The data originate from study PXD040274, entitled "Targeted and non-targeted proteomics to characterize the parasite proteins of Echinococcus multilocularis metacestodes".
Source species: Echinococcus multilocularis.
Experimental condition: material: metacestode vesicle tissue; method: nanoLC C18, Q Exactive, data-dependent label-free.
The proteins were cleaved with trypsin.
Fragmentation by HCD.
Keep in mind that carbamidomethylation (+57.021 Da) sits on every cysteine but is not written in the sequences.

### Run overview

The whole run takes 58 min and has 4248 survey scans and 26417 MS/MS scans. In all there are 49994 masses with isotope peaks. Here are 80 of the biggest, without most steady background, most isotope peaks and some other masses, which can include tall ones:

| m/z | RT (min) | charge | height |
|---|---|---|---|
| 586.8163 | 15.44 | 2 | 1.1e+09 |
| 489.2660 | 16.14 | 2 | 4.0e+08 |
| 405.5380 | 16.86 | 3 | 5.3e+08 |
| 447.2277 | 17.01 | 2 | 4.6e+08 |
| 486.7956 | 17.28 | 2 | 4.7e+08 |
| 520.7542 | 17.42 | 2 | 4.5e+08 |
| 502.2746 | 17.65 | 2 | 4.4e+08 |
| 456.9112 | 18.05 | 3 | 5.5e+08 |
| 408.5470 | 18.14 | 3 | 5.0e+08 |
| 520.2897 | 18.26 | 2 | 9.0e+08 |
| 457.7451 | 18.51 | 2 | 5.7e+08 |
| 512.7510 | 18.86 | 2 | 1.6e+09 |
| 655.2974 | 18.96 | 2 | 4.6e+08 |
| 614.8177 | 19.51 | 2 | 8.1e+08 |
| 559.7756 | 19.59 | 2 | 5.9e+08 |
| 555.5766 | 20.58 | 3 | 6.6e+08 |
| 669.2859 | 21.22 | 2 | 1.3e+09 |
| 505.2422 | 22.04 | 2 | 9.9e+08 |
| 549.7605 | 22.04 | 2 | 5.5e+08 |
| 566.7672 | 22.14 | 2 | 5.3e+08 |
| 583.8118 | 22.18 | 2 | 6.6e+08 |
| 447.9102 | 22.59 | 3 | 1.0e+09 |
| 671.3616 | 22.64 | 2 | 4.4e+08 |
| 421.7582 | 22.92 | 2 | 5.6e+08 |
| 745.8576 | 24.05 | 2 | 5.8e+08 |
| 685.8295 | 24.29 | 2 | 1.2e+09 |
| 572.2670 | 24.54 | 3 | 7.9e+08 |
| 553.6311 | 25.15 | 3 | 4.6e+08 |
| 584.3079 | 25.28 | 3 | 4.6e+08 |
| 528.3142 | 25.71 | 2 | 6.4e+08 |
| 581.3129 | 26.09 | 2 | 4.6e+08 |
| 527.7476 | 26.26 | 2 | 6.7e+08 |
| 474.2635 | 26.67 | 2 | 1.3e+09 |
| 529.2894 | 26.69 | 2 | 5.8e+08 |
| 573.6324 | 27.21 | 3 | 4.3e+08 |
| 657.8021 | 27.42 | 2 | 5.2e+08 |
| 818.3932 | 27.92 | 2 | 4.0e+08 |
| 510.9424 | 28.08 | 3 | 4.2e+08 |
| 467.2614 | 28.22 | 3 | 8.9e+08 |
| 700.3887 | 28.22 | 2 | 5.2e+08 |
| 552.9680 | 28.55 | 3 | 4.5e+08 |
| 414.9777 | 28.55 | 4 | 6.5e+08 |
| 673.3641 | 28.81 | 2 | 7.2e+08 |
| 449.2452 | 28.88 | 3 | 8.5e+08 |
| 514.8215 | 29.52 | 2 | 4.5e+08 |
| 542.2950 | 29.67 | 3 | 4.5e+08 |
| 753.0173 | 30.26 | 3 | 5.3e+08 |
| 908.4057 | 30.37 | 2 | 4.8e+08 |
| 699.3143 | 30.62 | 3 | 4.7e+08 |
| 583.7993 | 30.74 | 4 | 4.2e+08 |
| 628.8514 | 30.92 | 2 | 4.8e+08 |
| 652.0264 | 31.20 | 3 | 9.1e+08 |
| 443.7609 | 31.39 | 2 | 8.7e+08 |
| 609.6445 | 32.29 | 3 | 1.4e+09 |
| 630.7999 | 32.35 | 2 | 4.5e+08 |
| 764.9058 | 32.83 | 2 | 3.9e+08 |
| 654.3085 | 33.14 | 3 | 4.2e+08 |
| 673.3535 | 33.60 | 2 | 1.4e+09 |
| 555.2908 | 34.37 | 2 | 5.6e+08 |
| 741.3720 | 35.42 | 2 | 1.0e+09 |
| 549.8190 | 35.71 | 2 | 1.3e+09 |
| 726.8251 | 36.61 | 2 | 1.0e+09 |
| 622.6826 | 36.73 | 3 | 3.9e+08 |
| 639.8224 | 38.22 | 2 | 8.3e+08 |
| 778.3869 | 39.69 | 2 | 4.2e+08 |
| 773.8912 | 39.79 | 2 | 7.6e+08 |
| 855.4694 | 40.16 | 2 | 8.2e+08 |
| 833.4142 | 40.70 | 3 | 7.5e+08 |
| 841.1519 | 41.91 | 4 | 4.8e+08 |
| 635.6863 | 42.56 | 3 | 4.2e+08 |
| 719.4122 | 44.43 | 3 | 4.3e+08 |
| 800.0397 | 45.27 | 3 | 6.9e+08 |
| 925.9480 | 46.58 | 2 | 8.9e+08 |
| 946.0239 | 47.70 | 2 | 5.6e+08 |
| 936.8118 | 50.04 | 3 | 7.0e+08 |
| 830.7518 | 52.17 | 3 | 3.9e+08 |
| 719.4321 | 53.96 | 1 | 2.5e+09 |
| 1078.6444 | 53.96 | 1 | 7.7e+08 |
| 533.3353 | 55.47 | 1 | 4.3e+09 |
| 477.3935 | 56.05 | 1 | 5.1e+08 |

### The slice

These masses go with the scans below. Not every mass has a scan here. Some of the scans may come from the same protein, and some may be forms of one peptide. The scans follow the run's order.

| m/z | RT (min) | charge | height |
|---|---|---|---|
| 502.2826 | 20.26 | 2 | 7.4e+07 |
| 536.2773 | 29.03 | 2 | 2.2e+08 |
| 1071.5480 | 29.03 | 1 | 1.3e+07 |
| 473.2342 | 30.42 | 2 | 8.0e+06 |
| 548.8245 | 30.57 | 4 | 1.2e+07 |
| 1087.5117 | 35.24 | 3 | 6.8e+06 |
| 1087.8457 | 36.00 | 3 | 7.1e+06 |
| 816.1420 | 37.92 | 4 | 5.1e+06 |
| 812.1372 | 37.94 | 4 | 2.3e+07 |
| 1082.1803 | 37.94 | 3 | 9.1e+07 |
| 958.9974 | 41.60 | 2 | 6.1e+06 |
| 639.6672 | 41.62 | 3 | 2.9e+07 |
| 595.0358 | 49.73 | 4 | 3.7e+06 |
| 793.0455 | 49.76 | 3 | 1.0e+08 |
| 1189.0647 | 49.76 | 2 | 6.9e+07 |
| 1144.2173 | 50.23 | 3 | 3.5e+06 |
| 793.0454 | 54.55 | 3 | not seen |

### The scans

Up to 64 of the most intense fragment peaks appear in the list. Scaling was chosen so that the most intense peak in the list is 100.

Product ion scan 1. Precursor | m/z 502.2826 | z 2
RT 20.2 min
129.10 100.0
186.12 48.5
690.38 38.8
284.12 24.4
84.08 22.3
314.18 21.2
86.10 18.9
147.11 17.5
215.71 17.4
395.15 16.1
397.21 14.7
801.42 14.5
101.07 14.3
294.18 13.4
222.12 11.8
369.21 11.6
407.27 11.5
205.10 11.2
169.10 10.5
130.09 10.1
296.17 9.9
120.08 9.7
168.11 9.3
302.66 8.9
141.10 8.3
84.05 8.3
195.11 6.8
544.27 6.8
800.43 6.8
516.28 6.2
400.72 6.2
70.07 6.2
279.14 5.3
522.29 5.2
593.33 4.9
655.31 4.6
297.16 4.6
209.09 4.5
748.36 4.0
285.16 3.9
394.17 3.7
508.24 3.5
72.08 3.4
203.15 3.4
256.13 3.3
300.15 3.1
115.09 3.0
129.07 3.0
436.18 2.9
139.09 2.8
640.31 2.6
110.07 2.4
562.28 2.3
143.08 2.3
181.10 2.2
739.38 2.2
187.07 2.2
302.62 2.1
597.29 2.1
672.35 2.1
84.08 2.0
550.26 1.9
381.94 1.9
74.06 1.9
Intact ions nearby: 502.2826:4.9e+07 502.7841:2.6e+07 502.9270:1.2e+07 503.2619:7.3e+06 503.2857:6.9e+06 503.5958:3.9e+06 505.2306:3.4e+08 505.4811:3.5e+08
Explained peaks: 70.07 is imm P | 84.05 is imm Q-NH3 | 84.08 is imm K-NH3 | 86.10 is imm L/I | 101.07 is imm Q | 120.08 is imm F | 129.10 is y1-H2O | 130.09 is y1-NH3 | 147.11 is y1 | 168.11 is b2-H2O | 169.10 is b2-NH3 | 186.12 is b2 | 187.07 is int AD | 284.12 is int PAD | 294.18 is y2 | 296.17 is b3-H2O | 297.16 is b3-NH3 | 300.15 is int ADL | 314.18 is b3 | 397.21 is int PADL | 400.72 is y7-H2O^2 | 407.27 is y3 | 522.29 is y4 | 544.27 is int PADLF | 593.33 is y5 | 597.29 is b6 | 690.38 is y6 | 800.43 is y7-H2O | 801.42 is y7-NH3
Peptide: GKQPADLFK
Confidence: very high, 99%
Lower-ranked matches: nothing close
Source protein: Calpain A (EmuJ_000911200, A0A068Y9K5)

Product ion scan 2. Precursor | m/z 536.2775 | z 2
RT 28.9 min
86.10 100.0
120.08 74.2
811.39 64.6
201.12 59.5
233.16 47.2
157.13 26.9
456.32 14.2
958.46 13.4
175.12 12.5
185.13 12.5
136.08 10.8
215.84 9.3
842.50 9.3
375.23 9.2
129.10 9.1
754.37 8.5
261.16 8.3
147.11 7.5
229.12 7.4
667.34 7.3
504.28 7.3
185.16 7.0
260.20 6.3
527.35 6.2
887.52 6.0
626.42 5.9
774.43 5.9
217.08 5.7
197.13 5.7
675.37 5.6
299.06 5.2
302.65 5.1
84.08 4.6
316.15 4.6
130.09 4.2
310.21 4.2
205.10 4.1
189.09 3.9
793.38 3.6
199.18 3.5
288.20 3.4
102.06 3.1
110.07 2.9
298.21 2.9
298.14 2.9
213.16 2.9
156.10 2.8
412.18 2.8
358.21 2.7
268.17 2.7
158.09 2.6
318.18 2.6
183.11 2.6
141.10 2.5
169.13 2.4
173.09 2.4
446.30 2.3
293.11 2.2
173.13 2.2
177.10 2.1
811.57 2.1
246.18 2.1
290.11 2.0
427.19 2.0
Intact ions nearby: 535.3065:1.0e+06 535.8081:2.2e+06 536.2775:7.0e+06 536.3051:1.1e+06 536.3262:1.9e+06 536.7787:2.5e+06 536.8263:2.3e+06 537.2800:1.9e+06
Explained peaks: 86.10 is imm L/I | 102.06 is imm E | 120.08 is imm F | 136.08 is imm Y | 158.09 is y1-NH3 | 173.13 is int SL-CO | 175.12 is y1 | 177.10 is int FG-CO | 183.11 is int SL-H2O | 189.09 is int ES-CO | 201.12 is int SL | 205.10 is int FG | 217.08 is int ES | 233.16 is a2 | 261.16 is b2 | 288.20 is y2 | 293.11 is int YE | 318.18 is b3 | 358.21 is y3-NH3 | 375.23 is y3 | 504.28 is y4 | 667.34 is y5 | 754.37 is y6 | 793.38 is y7-H2O | 811.39 is y7 | 958.46 is y8
Peptide: LFGSYESLR
Confidence: very high, 99%
Lower-ranked matches: nothing close
Source protein: Calpain A (EmuJ_000911200, A0A068Y9K5)

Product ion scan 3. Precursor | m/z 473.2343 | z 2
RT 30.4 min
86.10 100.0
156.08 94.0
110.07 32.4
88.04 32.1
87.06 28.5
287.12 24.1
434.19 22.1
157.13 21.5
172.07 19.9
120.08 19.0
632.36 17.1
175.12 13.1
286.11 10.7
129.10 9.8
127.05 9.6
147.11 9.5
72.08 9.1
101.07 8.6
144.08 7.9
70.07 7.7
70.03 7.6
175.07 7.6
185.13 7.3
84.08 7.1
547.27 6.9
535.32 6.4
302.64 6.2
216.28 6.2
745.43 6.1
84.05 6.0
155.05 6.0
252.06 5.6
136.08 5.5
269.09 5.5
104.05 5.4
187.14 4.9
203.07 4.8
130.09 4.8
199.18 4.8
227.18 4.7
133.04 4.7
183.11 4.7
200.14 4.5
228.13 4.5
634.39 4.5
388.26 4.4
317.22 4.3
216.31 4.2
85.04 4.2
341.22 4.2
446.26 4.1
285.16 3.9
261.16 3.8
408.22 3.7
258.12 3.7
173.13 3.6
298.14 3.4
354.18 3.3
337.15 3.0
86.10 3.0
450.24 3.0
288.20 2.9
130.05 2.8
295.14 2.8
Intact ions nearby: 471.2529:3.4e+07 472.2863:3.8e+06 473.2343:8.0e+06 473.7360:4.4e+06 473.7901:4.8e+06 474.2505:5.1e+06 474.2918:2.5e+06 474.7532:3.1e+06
Explained peaks: 86.10 is imm L/I | 87.06 is a1 | 104.05 is imm M | 110.07 is imm H | 120.08 is imm F | 144.08 is a2 | 155.05 is b2-NH3 | 156.08 is y1 | 172.07 is b2 | 199.18 is int LI-CO | 200.14 is int NL-CO | 227.18 is int LI | 228.13 is int NL | 258.12 is a3 | 261.16 is int IF | 269.09 is b3-NH3 | 285.16 is int GNL | 286.11 is b3 | 287.12 is y2 | 341.22 is int NLI | 434.19 is y3 | 547.27 is y4
Peptide: NGNLIFMH
Confidence: very high, 99%
Lower-ranked matches: nothing close
Source protein: Calpain A (EmuJ_000911200, A0A068Y9K5)

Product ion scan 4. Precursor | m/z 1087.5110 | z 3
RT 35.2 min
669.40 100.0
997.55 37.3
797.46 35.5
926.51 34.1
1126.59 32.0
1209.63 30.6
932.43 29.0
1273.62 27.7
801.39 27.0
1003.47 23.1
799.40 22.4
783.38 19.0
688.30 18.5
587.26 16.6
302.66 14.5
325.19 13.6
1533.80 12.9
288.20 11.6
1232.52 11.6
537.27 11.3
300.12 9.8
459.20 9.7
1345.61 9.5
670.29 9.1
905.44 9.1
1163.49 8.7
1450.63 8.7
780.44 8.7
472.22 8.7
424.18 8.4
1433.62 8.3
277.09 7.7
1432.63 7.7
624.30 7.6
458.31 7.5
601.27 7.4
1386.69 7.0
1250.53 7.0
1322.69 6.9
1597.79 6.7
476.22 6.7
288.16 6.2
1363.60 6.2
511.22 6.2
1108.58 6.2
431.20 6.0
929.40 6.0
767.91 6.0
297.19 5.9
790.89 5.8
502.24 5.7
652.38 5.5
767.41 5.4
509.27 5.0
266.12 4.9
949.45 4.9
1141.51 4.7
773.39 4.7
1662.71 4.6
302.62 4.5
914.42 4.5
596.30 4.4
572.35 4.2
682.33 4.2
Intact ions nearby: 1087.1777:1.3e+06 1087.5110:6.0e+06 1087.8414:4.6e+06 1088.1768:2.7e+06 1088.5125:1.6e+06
Explained peaks: 266.12 is int HQ | 277.09 is int M(+15.99)E | 288.16 is int SIS | 288.20 is y2 | 300.12 is int SPD | 325.19 is int PNI | 424.18 is int PDPN | 431.20 is a4 | 458.31 is y4 | 459.20 is b4 | 472.22 is int PNIM(+15.99) | 502.24 is b9^2 | 537.27 is int PDPNI | 572.35 is y5 | 587.26 is b5 | 601.27 is int PNIM(+15.99)E | 652.38 is y6-NH3 | 669.40 is y6 | 670.29 is b6-H2O | 688.30 is b6 | 767.41 is y14-CH4SO^2 | 767.91 is y14-CH4SO^2 isotope | 773.39 is a7 | 780.44 is y7-NH3 | 783.38 is b7-H2O | 790.89 is y14-NH3^2 | 797.46 is y7 | 799.40 is y14^2 | 801.39 is b7 | 905.44 is y16^2 | 914.42 is b8-H2O | 926.51 is y8 | 932.43 is b8 | 997.55 is y9 | 1003.47 is b9 | 1108.58 is y10-H2O | 1126.59 is y10 | 1163.49 is b10 | 1209.63 is y11-CH4SO | 1232.52 is b11-H2O | 1250.53 is b11 | 1273.62 is y11 | 1345.61 is b12-H2O | 1363.60 is b12 | 1386.69 is y12 | 1432.63 is b13-H2O | 1433.62 is b13-NH3 | 1450.63 is b13 | 1533.80 is y14-CH4SO | 1597.79 is y14 | 1662.71 is b15
Peptide: SYAHQTLMACSISPDPNIM(+15.99)EAEQPNGLIR at M+1
Confidence: very high, 99%
Lower-ranked matches: nothing close
Source protein: Calpain A (EmuJ_000911200, A0A068Y9K5)

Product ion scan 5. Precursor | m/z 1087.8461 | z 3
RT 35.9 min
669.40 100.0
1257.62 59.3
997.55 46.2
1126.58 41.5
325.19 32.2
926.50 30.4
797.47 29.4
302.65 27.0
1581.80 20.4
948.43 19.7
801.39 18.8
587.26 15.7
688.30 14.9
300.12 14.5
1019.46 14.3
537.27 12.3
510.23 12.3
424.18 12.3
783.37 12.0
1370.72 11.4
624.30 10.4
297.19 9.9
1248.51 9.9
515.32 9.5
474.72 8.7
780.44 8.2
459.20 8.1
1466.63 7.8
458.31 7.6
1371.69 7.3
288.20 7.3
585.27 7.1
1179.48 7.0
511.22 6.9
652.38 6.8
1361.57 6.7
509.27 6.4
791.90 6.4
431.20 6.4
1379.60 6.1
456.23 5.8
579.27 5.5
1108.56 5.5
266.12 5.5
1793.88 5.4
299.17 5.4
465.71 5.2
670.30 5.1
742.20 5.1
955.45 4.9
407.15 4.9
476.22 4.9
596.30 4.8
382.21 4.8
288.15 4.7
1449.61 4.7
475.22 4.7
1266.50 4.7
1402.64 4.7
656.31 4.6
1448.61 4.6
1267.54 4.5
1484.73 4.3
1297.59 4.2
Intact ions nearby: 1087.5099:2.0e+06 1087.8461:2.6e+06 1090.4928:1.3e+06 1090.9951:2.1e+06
Explained peaks: 266.12 is int HQ | 288.15 is int SIS | 288.20 is y2 | 300.12 is int SPD | 325.19 is int PNI | 382.21 is int PNGL | 424.18 is int PDPN | 431.20 is a4 | 456.23 is int PNIM | 458.31 is y4 | 459.20 is b4 | 465.71 is b8-H2O^2 | 474.72 is b8^2 | 510.23 is b9^2 | 537.27 is int PDPNI | 585.27 is int PNIME | 587.26 is b5 | 652.38 is y6-NH3 | 656.31 is int PNIMEA | 669.40 is y6 | 670.30 is b6-H2O | 688.30 is b6 | 780.44 is y7-NH3 | 783.37 is b7-H2O | 797.47 is y7 | 801.39 is b7 | 926.50 is y8 | 948.43 is b8 | 997.55 is y9 | 1019.46 is b9 | 1126.58 is y10 | 1179.48 is b10 | 1248.51 is b11-H2O | 1257.62 is y11 | 1370.72 is y12 | 1379.60 is b12 | 1402.64 is b13-CH4SO | 1449.61 is b13-NH3 | 1466.63 is b13 | 1581.80 is y14 | 1793.88 is y16
Peptide: SYAHQTLM(+15.99)ACSISPDPNIMEAEQPNGLIR at M+2
Confidence: very high, 99%
Lower-ranked matches: nothing close
Source protein: Calpain A (EmuJ_000911200, A0A068Y9K5)

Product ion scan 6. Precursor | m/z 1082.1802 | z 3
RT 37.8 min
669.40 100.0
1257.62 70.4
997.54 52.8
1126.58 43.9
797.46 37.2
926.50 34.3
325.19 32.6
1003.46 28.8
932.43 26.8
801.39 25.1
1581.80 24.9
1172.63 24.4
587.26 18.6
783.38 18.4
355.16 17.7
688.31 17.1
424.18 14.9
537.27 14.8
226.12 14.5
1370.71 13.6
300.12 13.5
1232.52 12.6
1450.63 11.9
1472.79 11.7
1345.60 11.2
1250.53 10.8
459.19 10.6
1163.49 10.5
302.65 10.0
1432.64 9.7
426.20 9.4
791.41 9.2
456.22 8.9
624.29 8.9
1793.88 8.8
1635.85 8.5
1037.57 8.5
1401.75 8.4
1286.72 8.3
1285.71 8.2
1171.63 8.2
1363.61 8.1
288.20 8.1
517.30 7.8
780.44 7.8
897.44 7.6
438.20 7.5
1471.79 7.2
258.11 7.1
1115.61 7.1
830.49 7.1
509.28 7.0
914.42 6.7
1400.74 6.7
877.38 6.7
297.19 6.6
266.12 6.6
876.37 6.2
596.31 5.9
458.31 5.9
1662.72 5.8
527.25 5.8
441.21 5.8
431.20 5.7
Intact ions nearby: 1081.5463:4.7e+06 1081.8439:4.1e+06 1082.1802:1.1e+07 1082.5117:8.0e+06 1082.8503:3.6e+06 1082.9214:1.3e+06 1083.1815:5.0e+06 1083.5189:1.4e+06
Explained peaks: 226.12 is int QP | 258.11 is int EQ | 266.12 is int HQ | 288.20 is y2 | 300.12 is int SPD | 325.19 is int PNI | 355.16 is int EQP | 424.18 is int PDPN | 426.20 is int AEQP | 458.31 is y4 | 537.27 is int PDPNI | 587.26 is b5 | 669.40 is y6 | 688.31 is b6 | 780.44 is y7-NH3 | 783.38 is b7-H2O | 791.41 is y14^2 | 797.46 is y7 | 801.39 is b7 | 897.44 is y16^2 | 914.42 is b8-H2O | 926.50 is y8 | 932.43 is b8 | 997.54 is y9 | 1003.46 is b9 | 1126.58 is y10 | 1163.49 is b10 | 1232.52 is b11-H2O | 1250.53 is b11 | 1257.62 is y11 | 1345.60 is b12-H2O | 1363.61 is b12 | 1370.71 is y12 | 1432.64 is b13-H2O | 1581.80 is y14 | 1662.72 is b15 | 1793.88 is y16
Peptide: SYAHQTLMACSISPDPNIMEAEQPNGLIR at M+1
Confidence: very high, 99%
Lower-ranked matches: nothing close
Source protein: Calpain A (EmuJ_000911200, A0A068Y9K5)

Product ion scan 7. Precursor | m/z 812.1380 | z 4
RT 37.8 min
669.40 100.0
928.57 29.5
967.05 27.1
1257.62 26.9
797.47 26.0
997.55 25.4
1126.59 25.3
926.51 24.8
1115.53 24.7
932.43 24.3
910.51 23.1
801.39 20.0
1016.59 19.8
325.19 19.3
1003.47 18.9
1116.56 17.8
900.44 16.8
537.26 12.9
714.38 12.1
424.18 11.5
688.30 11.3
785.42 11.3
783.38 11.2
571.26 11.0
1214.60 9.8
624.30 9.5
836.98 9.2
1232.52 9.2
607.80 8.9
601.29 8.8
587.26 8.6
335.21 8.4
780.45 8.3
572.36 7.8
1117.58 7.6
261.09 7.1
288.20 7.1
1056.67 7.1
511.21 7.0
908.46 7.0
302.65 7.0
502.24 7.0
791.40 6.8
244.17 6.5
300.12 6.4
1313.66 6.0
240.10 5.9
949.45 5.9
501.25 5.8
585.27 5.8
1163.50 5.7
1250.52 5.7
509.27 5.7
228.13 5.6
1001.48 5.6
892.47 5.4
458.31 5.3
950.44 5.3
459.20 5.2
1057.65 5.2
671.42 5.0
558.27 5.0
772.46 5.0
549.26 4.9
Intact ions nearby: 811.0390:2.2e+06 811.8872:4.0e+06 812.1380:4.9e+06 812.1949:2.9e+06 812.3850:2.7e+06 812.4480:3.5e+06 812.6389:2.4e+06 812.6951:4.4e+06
Explained peaks: 228.13 is int NI | 261.09 is int ME | 288.20 is y2 | 300.12 is int SPD | 325.19 is int PNI | 335.21 is y6^2 | 424.18 is int PDPN | 458.31 is y4 | 459.20 is b4 | 502.24 is b9^2 | 537.26 is int PDPNI | 572.36 is y5 | 585.27 is int PNIME | 587.26 is b5 | 669.40 is y6 | 688.30 is b6 | 783.38 is b7-H2O | 791.40 is y14^2 | 797.47 is y7 | 801.39 is b7 | 926.51 is y8 | 932.43 is b8 | 997.55 is y9 | 1003.47 is b9 | 1126.59 is y10 | 1163.50 is b10 | 1232.52 is b11-H2O | 1250.52 is b11 | 1257.62 is y11
Peptide: SYAHQTLMACSISPDPNIMEAEQPNGLIR at M+2
Confidence: very high, 99%
Lower-ranked matches: nothing close
Source protein: Calpain A (EmuJ_000911200, A0A068Y9K5)

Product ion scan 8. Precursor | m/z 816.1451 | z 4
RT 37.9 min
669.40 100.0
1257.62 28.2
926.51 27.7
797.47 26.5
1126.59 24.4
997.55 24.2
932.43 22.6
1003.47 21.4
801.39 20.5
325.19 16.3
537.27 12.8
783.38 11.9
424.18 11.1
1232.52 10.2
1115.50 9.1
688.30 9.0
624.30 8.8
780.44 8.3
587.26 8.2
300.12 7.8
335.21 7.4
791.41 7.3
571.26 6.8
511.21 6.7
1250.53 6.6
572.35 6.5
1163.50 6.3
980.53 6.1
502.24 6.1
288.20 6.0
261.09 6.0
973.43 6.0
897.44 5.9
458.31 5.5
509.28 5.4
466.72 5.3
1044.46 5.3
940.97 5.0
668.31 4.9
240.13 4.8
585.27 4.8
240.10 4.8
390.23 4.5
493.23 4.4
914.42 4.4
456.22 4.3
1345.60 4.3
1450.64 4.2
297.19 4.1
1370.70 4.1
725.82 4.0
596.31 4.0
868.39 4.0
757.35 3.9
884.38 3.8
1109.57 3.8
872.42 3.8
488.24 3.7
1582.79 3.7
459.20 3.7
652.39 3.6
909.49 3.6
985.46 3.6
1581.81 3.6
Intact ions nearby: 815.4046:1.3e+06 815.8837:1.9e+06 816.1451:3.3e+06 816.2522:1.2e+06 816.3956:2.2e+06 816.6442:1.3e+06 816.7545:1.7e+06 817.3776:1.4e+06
Explained peaks: 261.09 is int ME | 288.20 is y2 | 325.19 is int PNI | 335.21 is y6^2 | 456.22 is int PNIM | 458.31 is y4 | 459.20 is b4 | 466.72 is b8^2 | 493.23 is b9-H2O^2 | 502.24 is b9^2 | 572.35 is y5 | 585.27 is int PNIME | 587.26 is b5 | 669.40 is y6 | 688.30 is b6 | 725.82 is b13^2 | 780.44 is y7-NH3 | 783.38 is b7-H2O | 791.41 is y14^2 | 797.47 is y7 | 801.39 is b7 | 914.42 is b8-H2O | 926.51 is y8 | 932.43 is b8 | 985.46 is b9-H2O | 997.55 is y9 | 1003.47 is b9 | 1109.57 is y10-NH3 | 1126.59 is y10 | 1163.50 is b10 | 1232.52 is b11-H2O | 1250.53 is b11 | 1257.62 is y11 | 1345.60 is b12-H2O | 1370.70 is y12 | 1450.64 is b13 | 1581.81 is y14
Peptide: SYAHQTLMACSISP(+15.99)DPNIMEAEQPNGLIR at M+2
Confidence: moderate, 80%
Lower-ranked matches: SYAHQTLMACSISPDPNIM(+15.99)EAEQPNGLIR at M+2, very low, 10%
The fragments leave the site open.
Source protein: Calpain A (EmuJ_000911200, A0A068Y9K5)

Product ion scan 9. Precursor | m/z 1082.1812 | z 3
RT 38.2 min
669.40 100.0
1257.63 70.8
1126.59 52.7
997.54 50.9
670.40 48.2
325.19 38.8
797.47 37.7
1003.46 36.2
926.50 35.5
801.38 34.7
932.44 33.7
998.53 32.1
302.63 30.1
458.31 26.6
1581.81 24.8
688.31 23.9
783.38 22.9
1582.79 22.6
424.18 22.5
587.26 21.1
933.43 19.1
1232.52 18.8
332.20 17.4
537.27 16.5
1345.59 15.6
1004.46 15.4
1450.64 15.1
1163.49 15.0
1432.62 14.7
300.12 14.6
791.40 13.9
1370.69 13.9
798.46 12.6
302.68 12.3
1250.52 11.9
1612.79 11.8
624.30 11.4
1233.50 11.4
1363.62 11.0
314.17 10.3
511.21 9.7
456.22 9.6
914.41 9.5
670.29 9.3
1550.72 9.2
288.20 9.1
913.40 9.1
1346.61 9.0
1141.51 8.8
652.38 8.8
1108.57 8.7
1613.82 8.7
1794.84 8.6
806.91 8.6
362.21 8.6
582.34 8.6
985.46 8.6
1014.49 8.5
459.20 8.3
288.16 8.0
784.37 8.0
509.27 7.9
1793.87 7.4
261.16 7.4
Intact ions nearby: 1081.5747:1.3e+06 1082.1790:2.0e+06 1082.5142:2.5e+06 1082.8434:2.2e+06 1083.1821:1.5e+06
Explained peaks: 288.16 is int SIS | 288.20 is y2 | 300.12 is int SPD | 325.19 is int PNI | 424.18 is int PDPN | 456.22 is int PNIM | 458.31 is y4 | 459.20 is b4 | 537.27 is int PDPNI | 587.26 is b5 | 652.38 is y6-NH3 | 669.40 is y6 | 670.29 is b6-H2O | 688.31 is b6 | 783.38 is b7-H2O | 784.37 is b7-NH3 | 791.40 is y14^2 | 797.47 is y7 | 801.38 is b7 | 914.41 is b8-H2O | 926.50 is y8 | 932.44 is b8 | 985.46 is b9-H2O | 997.54 is y9 | 1003.46 is b9 | 1108.57 is y10-H2O | 1126.59 is y10 | 1163.49 is b10 | 1232.52 is b11-H2O | 1233.50 is b11-NH3 | 1250.52 is b11 | 1257.63 is y11 | 1345.59 is b12-H2O | 1363.62 is b12 | 1370.69 is y12 | 1432.62 is b13-H2O | 1450.64 is b13 | 1581.81 is y14 | 1793.87 is y16
Peptide: SYAHQTLMACSISPDPNIMEAEQPNGLIR at M+1
Confidence: very high, 99%
Lower-ranked matches: nothing close
Source protein: Calpain A (EmuJ_000911200, A0A068Y9K5)

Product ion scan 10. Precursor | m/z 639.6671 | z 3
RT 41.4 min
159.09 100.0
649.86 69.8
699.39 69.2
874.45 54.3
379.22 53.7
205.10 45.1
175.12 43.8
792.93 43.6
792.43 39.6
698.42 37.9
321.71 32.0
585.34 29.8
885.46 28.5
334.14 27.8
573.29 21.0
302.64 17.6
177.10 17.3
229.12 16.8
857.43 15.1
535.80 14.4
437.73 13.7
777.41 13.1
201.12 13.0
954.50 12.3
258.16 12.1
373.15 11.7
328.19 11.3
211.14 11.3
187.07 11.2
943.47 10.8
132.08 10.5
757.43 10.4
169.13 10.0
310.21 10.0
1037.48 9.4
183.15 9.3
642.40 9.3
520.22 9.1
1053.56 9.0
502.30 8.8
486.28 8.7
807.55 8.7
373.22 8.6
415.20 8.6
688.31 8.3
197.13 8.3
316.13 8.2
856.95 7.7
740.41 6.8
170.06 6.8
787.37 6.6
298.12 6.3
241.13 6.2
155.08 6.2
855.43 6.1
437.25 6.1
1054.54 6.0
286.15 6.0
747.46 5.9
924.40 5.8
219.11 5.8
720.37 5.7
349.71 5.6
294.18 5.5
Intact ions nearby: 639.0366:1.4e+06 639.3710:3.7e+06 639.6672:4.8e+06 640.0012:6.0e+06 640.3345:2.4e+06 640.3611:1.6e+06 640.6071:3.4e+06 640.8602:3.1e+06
Explained peaks: 159.09 is imm W | 175.12 is y1 | 177.10 is a2 | 183.15 is int LP-CO | 187.07 is int GE | 201.12 is int VE-CO | 205.10 is b2 | 211.14 is int LP | 229.12 is int VE | 258.16 is int WV-CO | 286.15 is int WV | 316.13 is b3-H2O | 321.71 is y5^2 | 328.19 is int VEV | 334.14 is b3 | 373.15 is int GEW | 373.22 is y3 | 379.22 is y6^2 | 415.20 is int EWV | 520.22 is b4 | 535.80 is y9^2 | 585.34 is y10^2 | 642.40 is y5 | 649.86 is y11^2 | 699.39 is y12^2 | 740.41 is y6-NH3 | 757.43 is y6 | 792.43 is y13^2 | 792.93 is y13^2 isotope | 855.43 is y7-NH3 | 856.95 is y14^2 | 885.46 is y15^2 | 954.50 is y8-NH3 | 1053.56 is y9-NH3
Peptide: FGEWVEVVVDDRLPTR
Confidence: very high, 99%
Lower-ranked matches: nothing close
Source protein: Calpain A (EmuJ_000911200, A0A068Y9K5)
Likely also present: GACHGDINVLKPTLLATVPVVLDR/4 at m/z 640.36, with 502.30 is y4 | 698.42 is y6 | 924.40 is b9 | 1037.48 is b10

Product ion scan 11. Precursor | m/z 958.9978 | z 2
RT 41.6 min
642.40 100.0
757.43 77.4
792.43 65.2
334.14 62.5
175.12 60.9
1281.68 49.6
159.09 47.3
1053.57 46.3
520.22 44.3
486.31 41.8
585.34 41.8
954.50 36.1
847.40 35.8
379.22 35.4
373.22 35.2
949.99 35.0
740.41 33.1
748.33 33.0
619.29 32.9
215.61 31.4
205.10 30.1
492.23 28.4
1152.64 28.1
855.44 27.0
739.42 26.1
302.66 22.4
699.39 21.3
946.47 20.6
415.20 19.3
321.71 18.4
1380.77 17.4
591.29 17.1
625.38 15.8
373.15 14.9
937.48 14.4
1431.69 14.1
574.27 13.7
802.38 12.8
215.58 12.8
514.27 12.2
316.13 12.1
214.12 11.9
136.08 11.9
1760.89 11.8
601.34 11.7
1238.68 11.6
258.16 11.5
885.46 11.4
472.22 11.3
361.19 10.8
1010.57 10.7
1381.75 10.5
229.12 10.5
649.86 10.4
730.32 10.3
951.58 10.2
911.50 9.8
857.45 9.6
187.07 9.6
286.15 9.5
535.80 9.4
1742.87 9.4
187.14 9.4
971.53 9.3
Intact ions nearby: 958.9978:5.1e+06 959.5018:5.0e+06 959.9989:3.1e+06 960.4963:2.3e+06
Same neutral mass as scan 10, at another charge and at about the same time. Recurring here: that scan's y5, y6, y9^2, y10^2, y11^2, y12^2, y13^2 and y15^2.
Explained peaks: 159.09 is imm W | 175.12 is y1 | 187.07 is int GE | 205.10 is b2 | 229.12 is int VE | 258.16 is int WV-CO | 286.15 is int WV | 316.13 is b3-H2O | 334.14 is b3 | 373.15 is int GEW | 373.22 is y3 | 415.20 is int EWV | 472.22 is int GEWV | 486.31 is y4 | 492.23 is a4 | 514.27 is int WVEV | 520.22 is b4 | 535.80 is y9^2 | 585.34 is y10^2 | 591.29 is a5 | 619.29 is b5 | 625.38 is y5-NH3 | 642.40 is y5 | 649.86 is y11^2 | 699.39 is y12^2 | 730.32 is b6-H2O | 739.42 is y6-H2O | 740.41 is y6-NH3 | 748.33 is b6 | 757.43 is y6 | 792.43 is y13^2 | 847.40 is b7 | 855.44 is y7-NH3 | 885.46 is y15^2 | 946.47 is b8 | 949.99 is precursor-H2O^2 | 954.50 is y8-NH3 | 971.53 is y8 | 1053.57 is y9-NH3 | 1152.64 is y10-NH3 | 1281.68 is y11-NH3 | 1431.69 is b12 | 1742.87 is b15
Peptide: FGEWVEVVVDDRLPTR
Confidence: very high, 99%
Lower-ranked matches: nothing close
Source protein: Calpain A (EmuJ_000911200, A0A068Y9K5)

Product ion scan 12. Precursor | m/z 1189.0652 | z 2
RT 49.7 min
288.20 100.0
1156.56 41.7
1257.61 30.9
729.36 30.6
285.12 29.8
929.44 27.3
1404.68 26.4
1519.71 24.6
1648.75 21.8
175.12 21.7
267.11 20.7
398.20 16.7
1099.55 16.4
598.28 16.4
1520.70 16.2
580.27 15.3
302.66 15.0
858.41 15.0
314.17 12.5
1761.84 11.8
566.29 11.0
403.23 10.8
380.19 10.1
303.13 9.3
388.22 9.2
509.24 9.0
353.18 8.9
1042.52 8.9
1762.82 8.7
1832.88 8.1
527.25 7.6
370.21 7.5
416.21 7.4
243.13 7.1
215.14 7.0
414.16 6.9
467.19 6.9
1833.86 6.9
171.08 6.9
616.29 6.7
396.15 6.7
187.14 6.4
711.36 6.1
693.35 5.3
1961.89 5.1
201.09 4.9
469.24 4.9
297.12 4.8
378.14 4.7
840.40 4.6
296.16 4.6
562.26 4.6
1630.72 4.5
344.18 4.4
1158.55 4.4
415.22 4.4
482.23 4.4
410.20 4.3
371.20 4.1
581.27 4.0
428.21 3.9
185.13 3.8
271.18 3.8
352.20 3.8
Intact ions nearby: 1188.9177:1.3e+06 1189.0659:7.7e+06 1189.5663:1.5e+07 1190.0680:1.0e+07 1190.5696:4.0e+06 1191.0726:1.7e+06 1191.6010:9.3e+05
Explained peaks: 175.12 is y1 | 185.13 is int AL | 187.14 is int TI-CO | 201.09 is int EA | 215.14 is int TI | 243.13 is int IE | 271.18 is y2-NH3 | 285.12 is b4-H2O | 288.20 is y2 | 296.16 is int IEA-H2O | 303.13 is b4 | 314.17 is int IEA | 344.18 is int TIE | 371.20 is int GLAE | 388.22 is a5 | 398.20 is b5-H2O | 403.23 is y3 | 415.22 is int TIEA | 416.21 is b5 | 527.25 is b6-H2O | 566.29 is y4 | 598.28 is b7-H2O | 616.29 is b7 | 711.36 is b8-H2O | 729.36 is y5 | 929.44 is y7 | 1042.52 is y8 | 1099.55 is y9 | 1156.56 is y10 | 1257.61 is y11 | 1404.68 is y12 | 1519.71 is b16 | 1648.75 is b17 | 1761.84 is y15 | 1832.88 is y16
Peptide: GGSTIEALEDFTGGLAEYYDLR
Confidence: very high, 99%
Lower-ranked matches: nothing close
Source protein: Calpain A (EmuJ_000911200, A0A068Y9K5)

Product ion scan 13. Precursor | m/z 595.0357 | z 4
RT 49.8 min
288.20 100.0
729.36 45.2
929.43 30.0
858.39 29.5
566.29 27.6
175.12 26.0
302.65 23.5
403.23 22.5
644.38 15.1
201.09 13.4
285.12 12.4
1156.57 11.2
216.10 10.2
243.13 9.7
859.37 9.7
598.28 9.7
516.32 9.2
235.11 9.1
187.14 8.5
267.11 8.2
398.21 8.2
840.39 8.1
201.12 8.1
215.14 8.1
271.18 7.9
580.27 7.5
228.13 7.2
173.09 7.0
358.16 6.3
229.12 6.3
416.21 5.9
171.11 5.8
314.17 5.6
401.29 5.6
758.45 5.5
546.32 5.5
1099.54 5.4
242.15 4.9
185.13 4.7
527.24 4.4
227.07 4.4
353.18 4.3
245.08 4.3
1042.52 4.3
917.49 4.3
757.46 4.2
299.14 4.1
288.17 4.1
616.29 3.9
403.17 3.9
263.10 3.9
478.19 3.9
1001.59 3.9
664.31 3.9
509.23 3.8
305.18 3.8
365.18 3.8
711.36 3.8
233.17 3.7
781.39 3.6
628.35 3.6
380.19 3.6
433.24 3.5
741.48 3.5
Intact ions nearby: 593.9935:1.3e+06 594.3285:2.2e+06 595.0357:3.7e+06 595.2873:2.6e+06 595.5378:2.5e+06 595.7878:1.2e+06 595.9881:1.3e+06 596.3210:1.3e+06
Same neutral mass as scan 12, in a different charge state and at about the same time. The peaks in common include that scan's y2, y3, y4, y5, y7, y8, y9 and y10.
Explained peaks: 171.11 is int GL | 173.09 is int EA-CO | 175.12 is y1 | 185.13 is int AL | 187.14 is int TI-CO | 201.09 is int EA | 201.12 is int DL-CO | 215.14 is int TI | 216.10 is int TGG | 227.07 is int ED-H2O | 228.13 is int GGL | 229.12 is int DL | 235.11 is int DF-CO | 242.15 is int GLA | 243.13 is int IE | 245.08 is int ED | 263.10 is int DF | 271.18 is y2-NH3 | 285.12 is b4-H2O | 288.20 is y2 | 314.17 is int IEA | 358.16 is int LED | 365.18 is y5^2 | 398.21 is b5-H2O | 403.23 is y3 | 416.21 is b5 | 527.24 is b6-H2O | 566.29 is y4 | 598.28 is b7-H2O | 616.29 is b7 | 711.36 is b8-H2O | 729.36 is y5 | 840.39 is y6-H2O | 929.43 is y7 | 1042.52 is y8 | 1099.54 is y9 | 1156.57 is y10
Peptide: GGSTIEALEDFTGGLAEYYDLR
Confidence: very high, 99%
Lower-ranked matches: nothing close
Source protein: Calpain A (EmuJ_000911200, A0A068Y9K5)

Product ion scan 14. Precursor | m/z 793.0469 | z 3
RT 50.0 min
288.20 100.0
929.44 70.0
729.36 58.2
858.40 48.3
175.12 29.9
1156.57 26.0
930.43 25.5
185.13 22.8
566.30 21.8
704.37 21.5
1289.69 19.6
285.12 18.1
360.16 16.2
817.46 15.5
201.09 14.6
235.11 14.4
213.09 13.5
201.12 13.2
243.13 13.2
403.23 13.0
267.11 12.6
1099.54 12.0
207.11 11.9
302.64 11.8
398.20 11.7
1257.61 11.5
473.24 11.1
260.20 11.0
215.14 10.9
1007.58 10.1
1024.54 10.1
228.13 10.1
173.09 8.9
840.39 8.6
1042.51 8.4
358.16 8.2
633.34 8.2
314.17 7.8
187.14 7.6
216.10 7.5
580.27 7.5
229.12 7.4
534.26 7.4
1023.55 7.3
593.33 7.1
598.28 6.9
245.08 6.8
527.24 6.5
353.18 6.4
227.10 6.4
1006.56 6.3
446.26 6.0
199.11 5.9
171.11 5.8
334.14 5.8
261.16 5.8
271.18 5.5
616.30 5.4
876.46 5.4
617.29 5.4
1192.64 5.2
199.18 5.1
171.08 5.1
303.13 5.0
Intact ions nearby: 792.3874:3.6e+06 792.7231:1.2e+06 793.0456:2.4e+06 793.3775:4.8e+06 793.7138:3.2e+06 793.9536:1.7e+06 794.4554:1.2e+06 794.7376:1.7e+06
The same neutral mass as scan 12, at another charge and at about the same time. The peaks in common include that scan's y3, y4, y5, y7, y8, y9, y10 and y11.
Explained peaks: 171.11 is int GL | 173.09 is int EA-CO | 175.12 is y1 | 185.13 is int AL | 187.14 is int TI-CO | 201.09 is int EA | 201.12 is int DL-CO | 215.14 is int TI | 216.10 is int TGG | 228.13 is int GGL | 229.12 is int DL | 243.13 is int IE | 245.08 is int ED | 271.18 is y2-NH3 | 285.12 is b4-H2O | 288.20 is y2 | 303.13 is b4 | 314.17 is int IEA | 358.16 is int LED | 398.20 is b5-H2O | 403.23 is y3 | 527.24 is b6-H2O | 566.30 is y4 | 598.28 is b7-H2O | 616.30 is b7 | 729.36 is y5 | 840.39 is y6-H2O | 858.40 is y6 | 929.44 is y7 | 1042.51 is y8 | 1099.54 is y9 | 1156.57 is y10 | 1257.61 is y11
Peptide: GGSTIEALEDFTGGLAEYYDLR
Confidence: very high, 99%
Lower-ranked matches: nothing close
Source protein: Calpain A (EmuJ_000911200, A0A068Y9K5)

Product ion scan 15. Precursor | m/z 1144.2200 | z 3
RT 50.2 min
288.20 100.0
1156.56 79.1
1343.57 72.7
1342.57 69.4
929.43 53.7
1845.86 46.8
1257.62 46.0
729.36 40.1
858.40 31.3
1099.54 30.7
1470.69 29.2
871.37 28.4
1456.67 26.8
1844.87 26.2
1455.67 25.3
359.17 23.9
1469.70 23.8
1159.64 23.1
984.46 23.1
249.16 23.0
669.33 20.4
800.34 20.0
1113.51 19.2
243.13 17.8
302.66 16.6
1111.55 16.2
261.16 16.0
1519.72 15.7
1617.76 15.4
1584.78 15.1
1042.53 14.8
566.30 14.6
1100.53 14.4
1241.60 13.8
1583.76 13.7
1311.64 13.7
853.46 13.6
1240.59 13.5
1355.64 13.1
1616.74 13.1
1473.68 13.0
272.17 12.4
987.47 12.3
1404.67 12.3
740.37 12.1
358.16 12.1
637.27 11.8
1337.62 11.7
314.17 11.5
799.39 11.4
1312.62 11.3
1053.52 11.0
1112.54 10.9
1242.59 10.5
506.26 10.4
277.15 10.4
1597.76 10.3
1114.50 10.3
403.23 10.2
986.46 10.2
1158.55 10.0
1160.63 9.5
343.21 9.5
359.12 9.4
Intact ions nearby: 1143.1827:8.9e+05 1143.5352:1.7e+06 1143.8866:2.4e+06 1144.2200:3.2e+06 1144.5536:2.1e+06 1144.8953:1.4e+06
Explained peaks: 261.16 is b2 | 288.20 is y2 | 314.17 is int IEA | 358.16 is int LED | 403.23 is y3 | 566.30 is y4 | 669.33 is b13-H2O^2 | 729.36 is y5 | 799.39 is b15^2 | 858.40 is y6 | 929.43 is y7 | 1042.53 is y8 | 1053.52 is b9 | 1099.54 is y9 | 1156.56 is y10 | 1240.59 is y11-NH3 | 1241.60 is y11-NH3 isotope | 1242.59 is b24-NH3^2 | 1257.62 is y11 | 1355.64 is b13 | 1404.67 is y12 | 1519.72 is y13 | 1597.76 is b15
Peptide: LFGSYESLRGGSTIEALEDFTGGLAEYYDLR at M+1
Confidence: very high, 99%
Lower-ranked matches: nothing close
Source protein: Calpain A (EmuJ_000911200, A0A068Y9K5)

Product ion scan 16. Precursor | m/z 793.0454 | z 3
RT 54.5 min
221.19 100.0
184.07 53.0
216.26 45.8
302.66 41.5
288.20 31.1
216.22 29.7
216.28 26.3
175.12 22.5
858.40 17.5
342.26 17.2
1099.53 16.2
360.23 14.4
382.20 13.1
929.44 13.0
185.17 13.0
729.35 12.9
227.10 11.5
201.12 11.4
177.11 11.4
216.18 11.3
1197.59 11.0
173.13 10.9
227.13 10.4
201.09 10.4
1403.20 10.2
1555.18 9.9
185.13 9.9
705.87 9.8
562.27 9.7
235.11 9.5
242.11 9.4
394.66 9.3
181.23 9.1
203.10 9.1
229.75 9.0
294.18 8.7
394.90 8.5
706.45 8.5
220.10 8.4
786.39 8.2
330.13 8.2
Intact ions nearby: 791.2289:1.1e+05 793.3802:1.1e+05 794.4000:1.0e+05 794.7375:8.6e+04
Same neutral mass as scan 13, at another charge, but 5 min later. Shared peaks include that scan's y1, y2, y5, y7 and y9.
Explained peaks: 175.12 is y1 | 184.07 is b3-H2O | 288.20 is y2 | 729.35 is y5 | 858.40 is y6 | 929.44 is y7 | 1099.53 is y9
Peptide: GGSTIEALEDFTGGLAEYYDLR
Confidence: high, 90%
Lower-ranked matches: nothing close
Source protein: Calpain A (EmuJ_000911200, A0A068Y9K5)

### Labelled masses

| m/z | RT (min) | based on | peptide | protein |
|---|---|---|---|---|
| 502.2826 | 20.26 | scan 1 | GKQPADLFK | Calpain A (A0A068Y9K5) |
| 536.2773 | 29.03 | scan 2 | LFGSYESLR | Calpain A (A0A068Y9K5) |
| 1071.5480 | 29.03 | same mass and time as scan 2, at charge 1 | LFGSYESLR | Calpain A (A0A068Y9K5) |
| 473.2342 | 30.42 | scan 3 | NGNLIFMH | Calpain A (A0A068Y9K5) |
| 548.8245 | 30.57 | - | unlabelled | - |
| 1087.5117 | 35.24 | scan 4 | SYAHQTLMACSISPDPNIM(+15.99)EAEQPNGLIR at M+1 | Calpain A (A0A068Y9K5) |
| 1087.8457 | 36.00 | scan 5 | SYAHQTLM(+15.99)ACSISPDPNIMEAEQPNGLIR at M+2 | Calpain A (A0A068Y9K5) |
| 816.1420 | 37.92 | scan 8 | SYAHQTLMACSISP(+15.99)DPNIMEAEQPNGLIR at M+2 (site uncertain) | Calpain A (A0A068Y9K5) |
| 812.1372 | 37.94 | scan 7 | SYAHQTLMACSISPDPNIMEAEQPNGLIR at M+2 | Calpain A (A0A068Y9K5) |
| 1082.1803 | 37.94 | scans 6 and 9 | SYAHQTLMACSISPDPNIMEAEQPNGLIR at M+1 | Calpain A (A0A068Y9K5) |
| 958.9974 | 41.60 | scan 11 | FGEWVEVVVDDRLPTR | Calpain A (A0A068Y9K5) |
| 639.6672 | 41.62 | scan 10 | FGEWVEVVVDDRLPTR | Calpain A (A0A068Y9K5) |
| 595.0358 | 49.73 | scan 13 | GGSTIEALEDFTGGLAEYYDLR | Calpain A (A0A068Y9K5) |
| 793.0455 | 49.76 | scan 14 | GGSTIEALEDFTGGLAEYYDLR | Calpain A (A0A068Y9K5) |
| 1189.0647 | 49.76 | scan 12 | GGSTIEALEDFTGGLAEYYDLR | Calpain A (A0A068Y9K5) |
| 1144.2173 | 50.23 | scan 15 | LFGSYESLRGGSTIEALEDFTGGLAEYYDLR at M+1 | Calpain A (A0A068Y9K5) |
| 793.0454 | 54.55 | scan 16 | GGSTIEALEDFTGGLAEYYDLR | Calpain A (A0A068Y9K5) |

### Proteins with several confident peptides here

- Scans 1, 2, 3, 4, 5, 6, 7, 8, 9, 10, 11, 12, 13, 14, 15 and 16: 7 peptides of Calpain A (EmuJ_000911200, A0A068Y9K5). These scans cover residues 212-235, 254-293 and 298-326 of its 822 residues.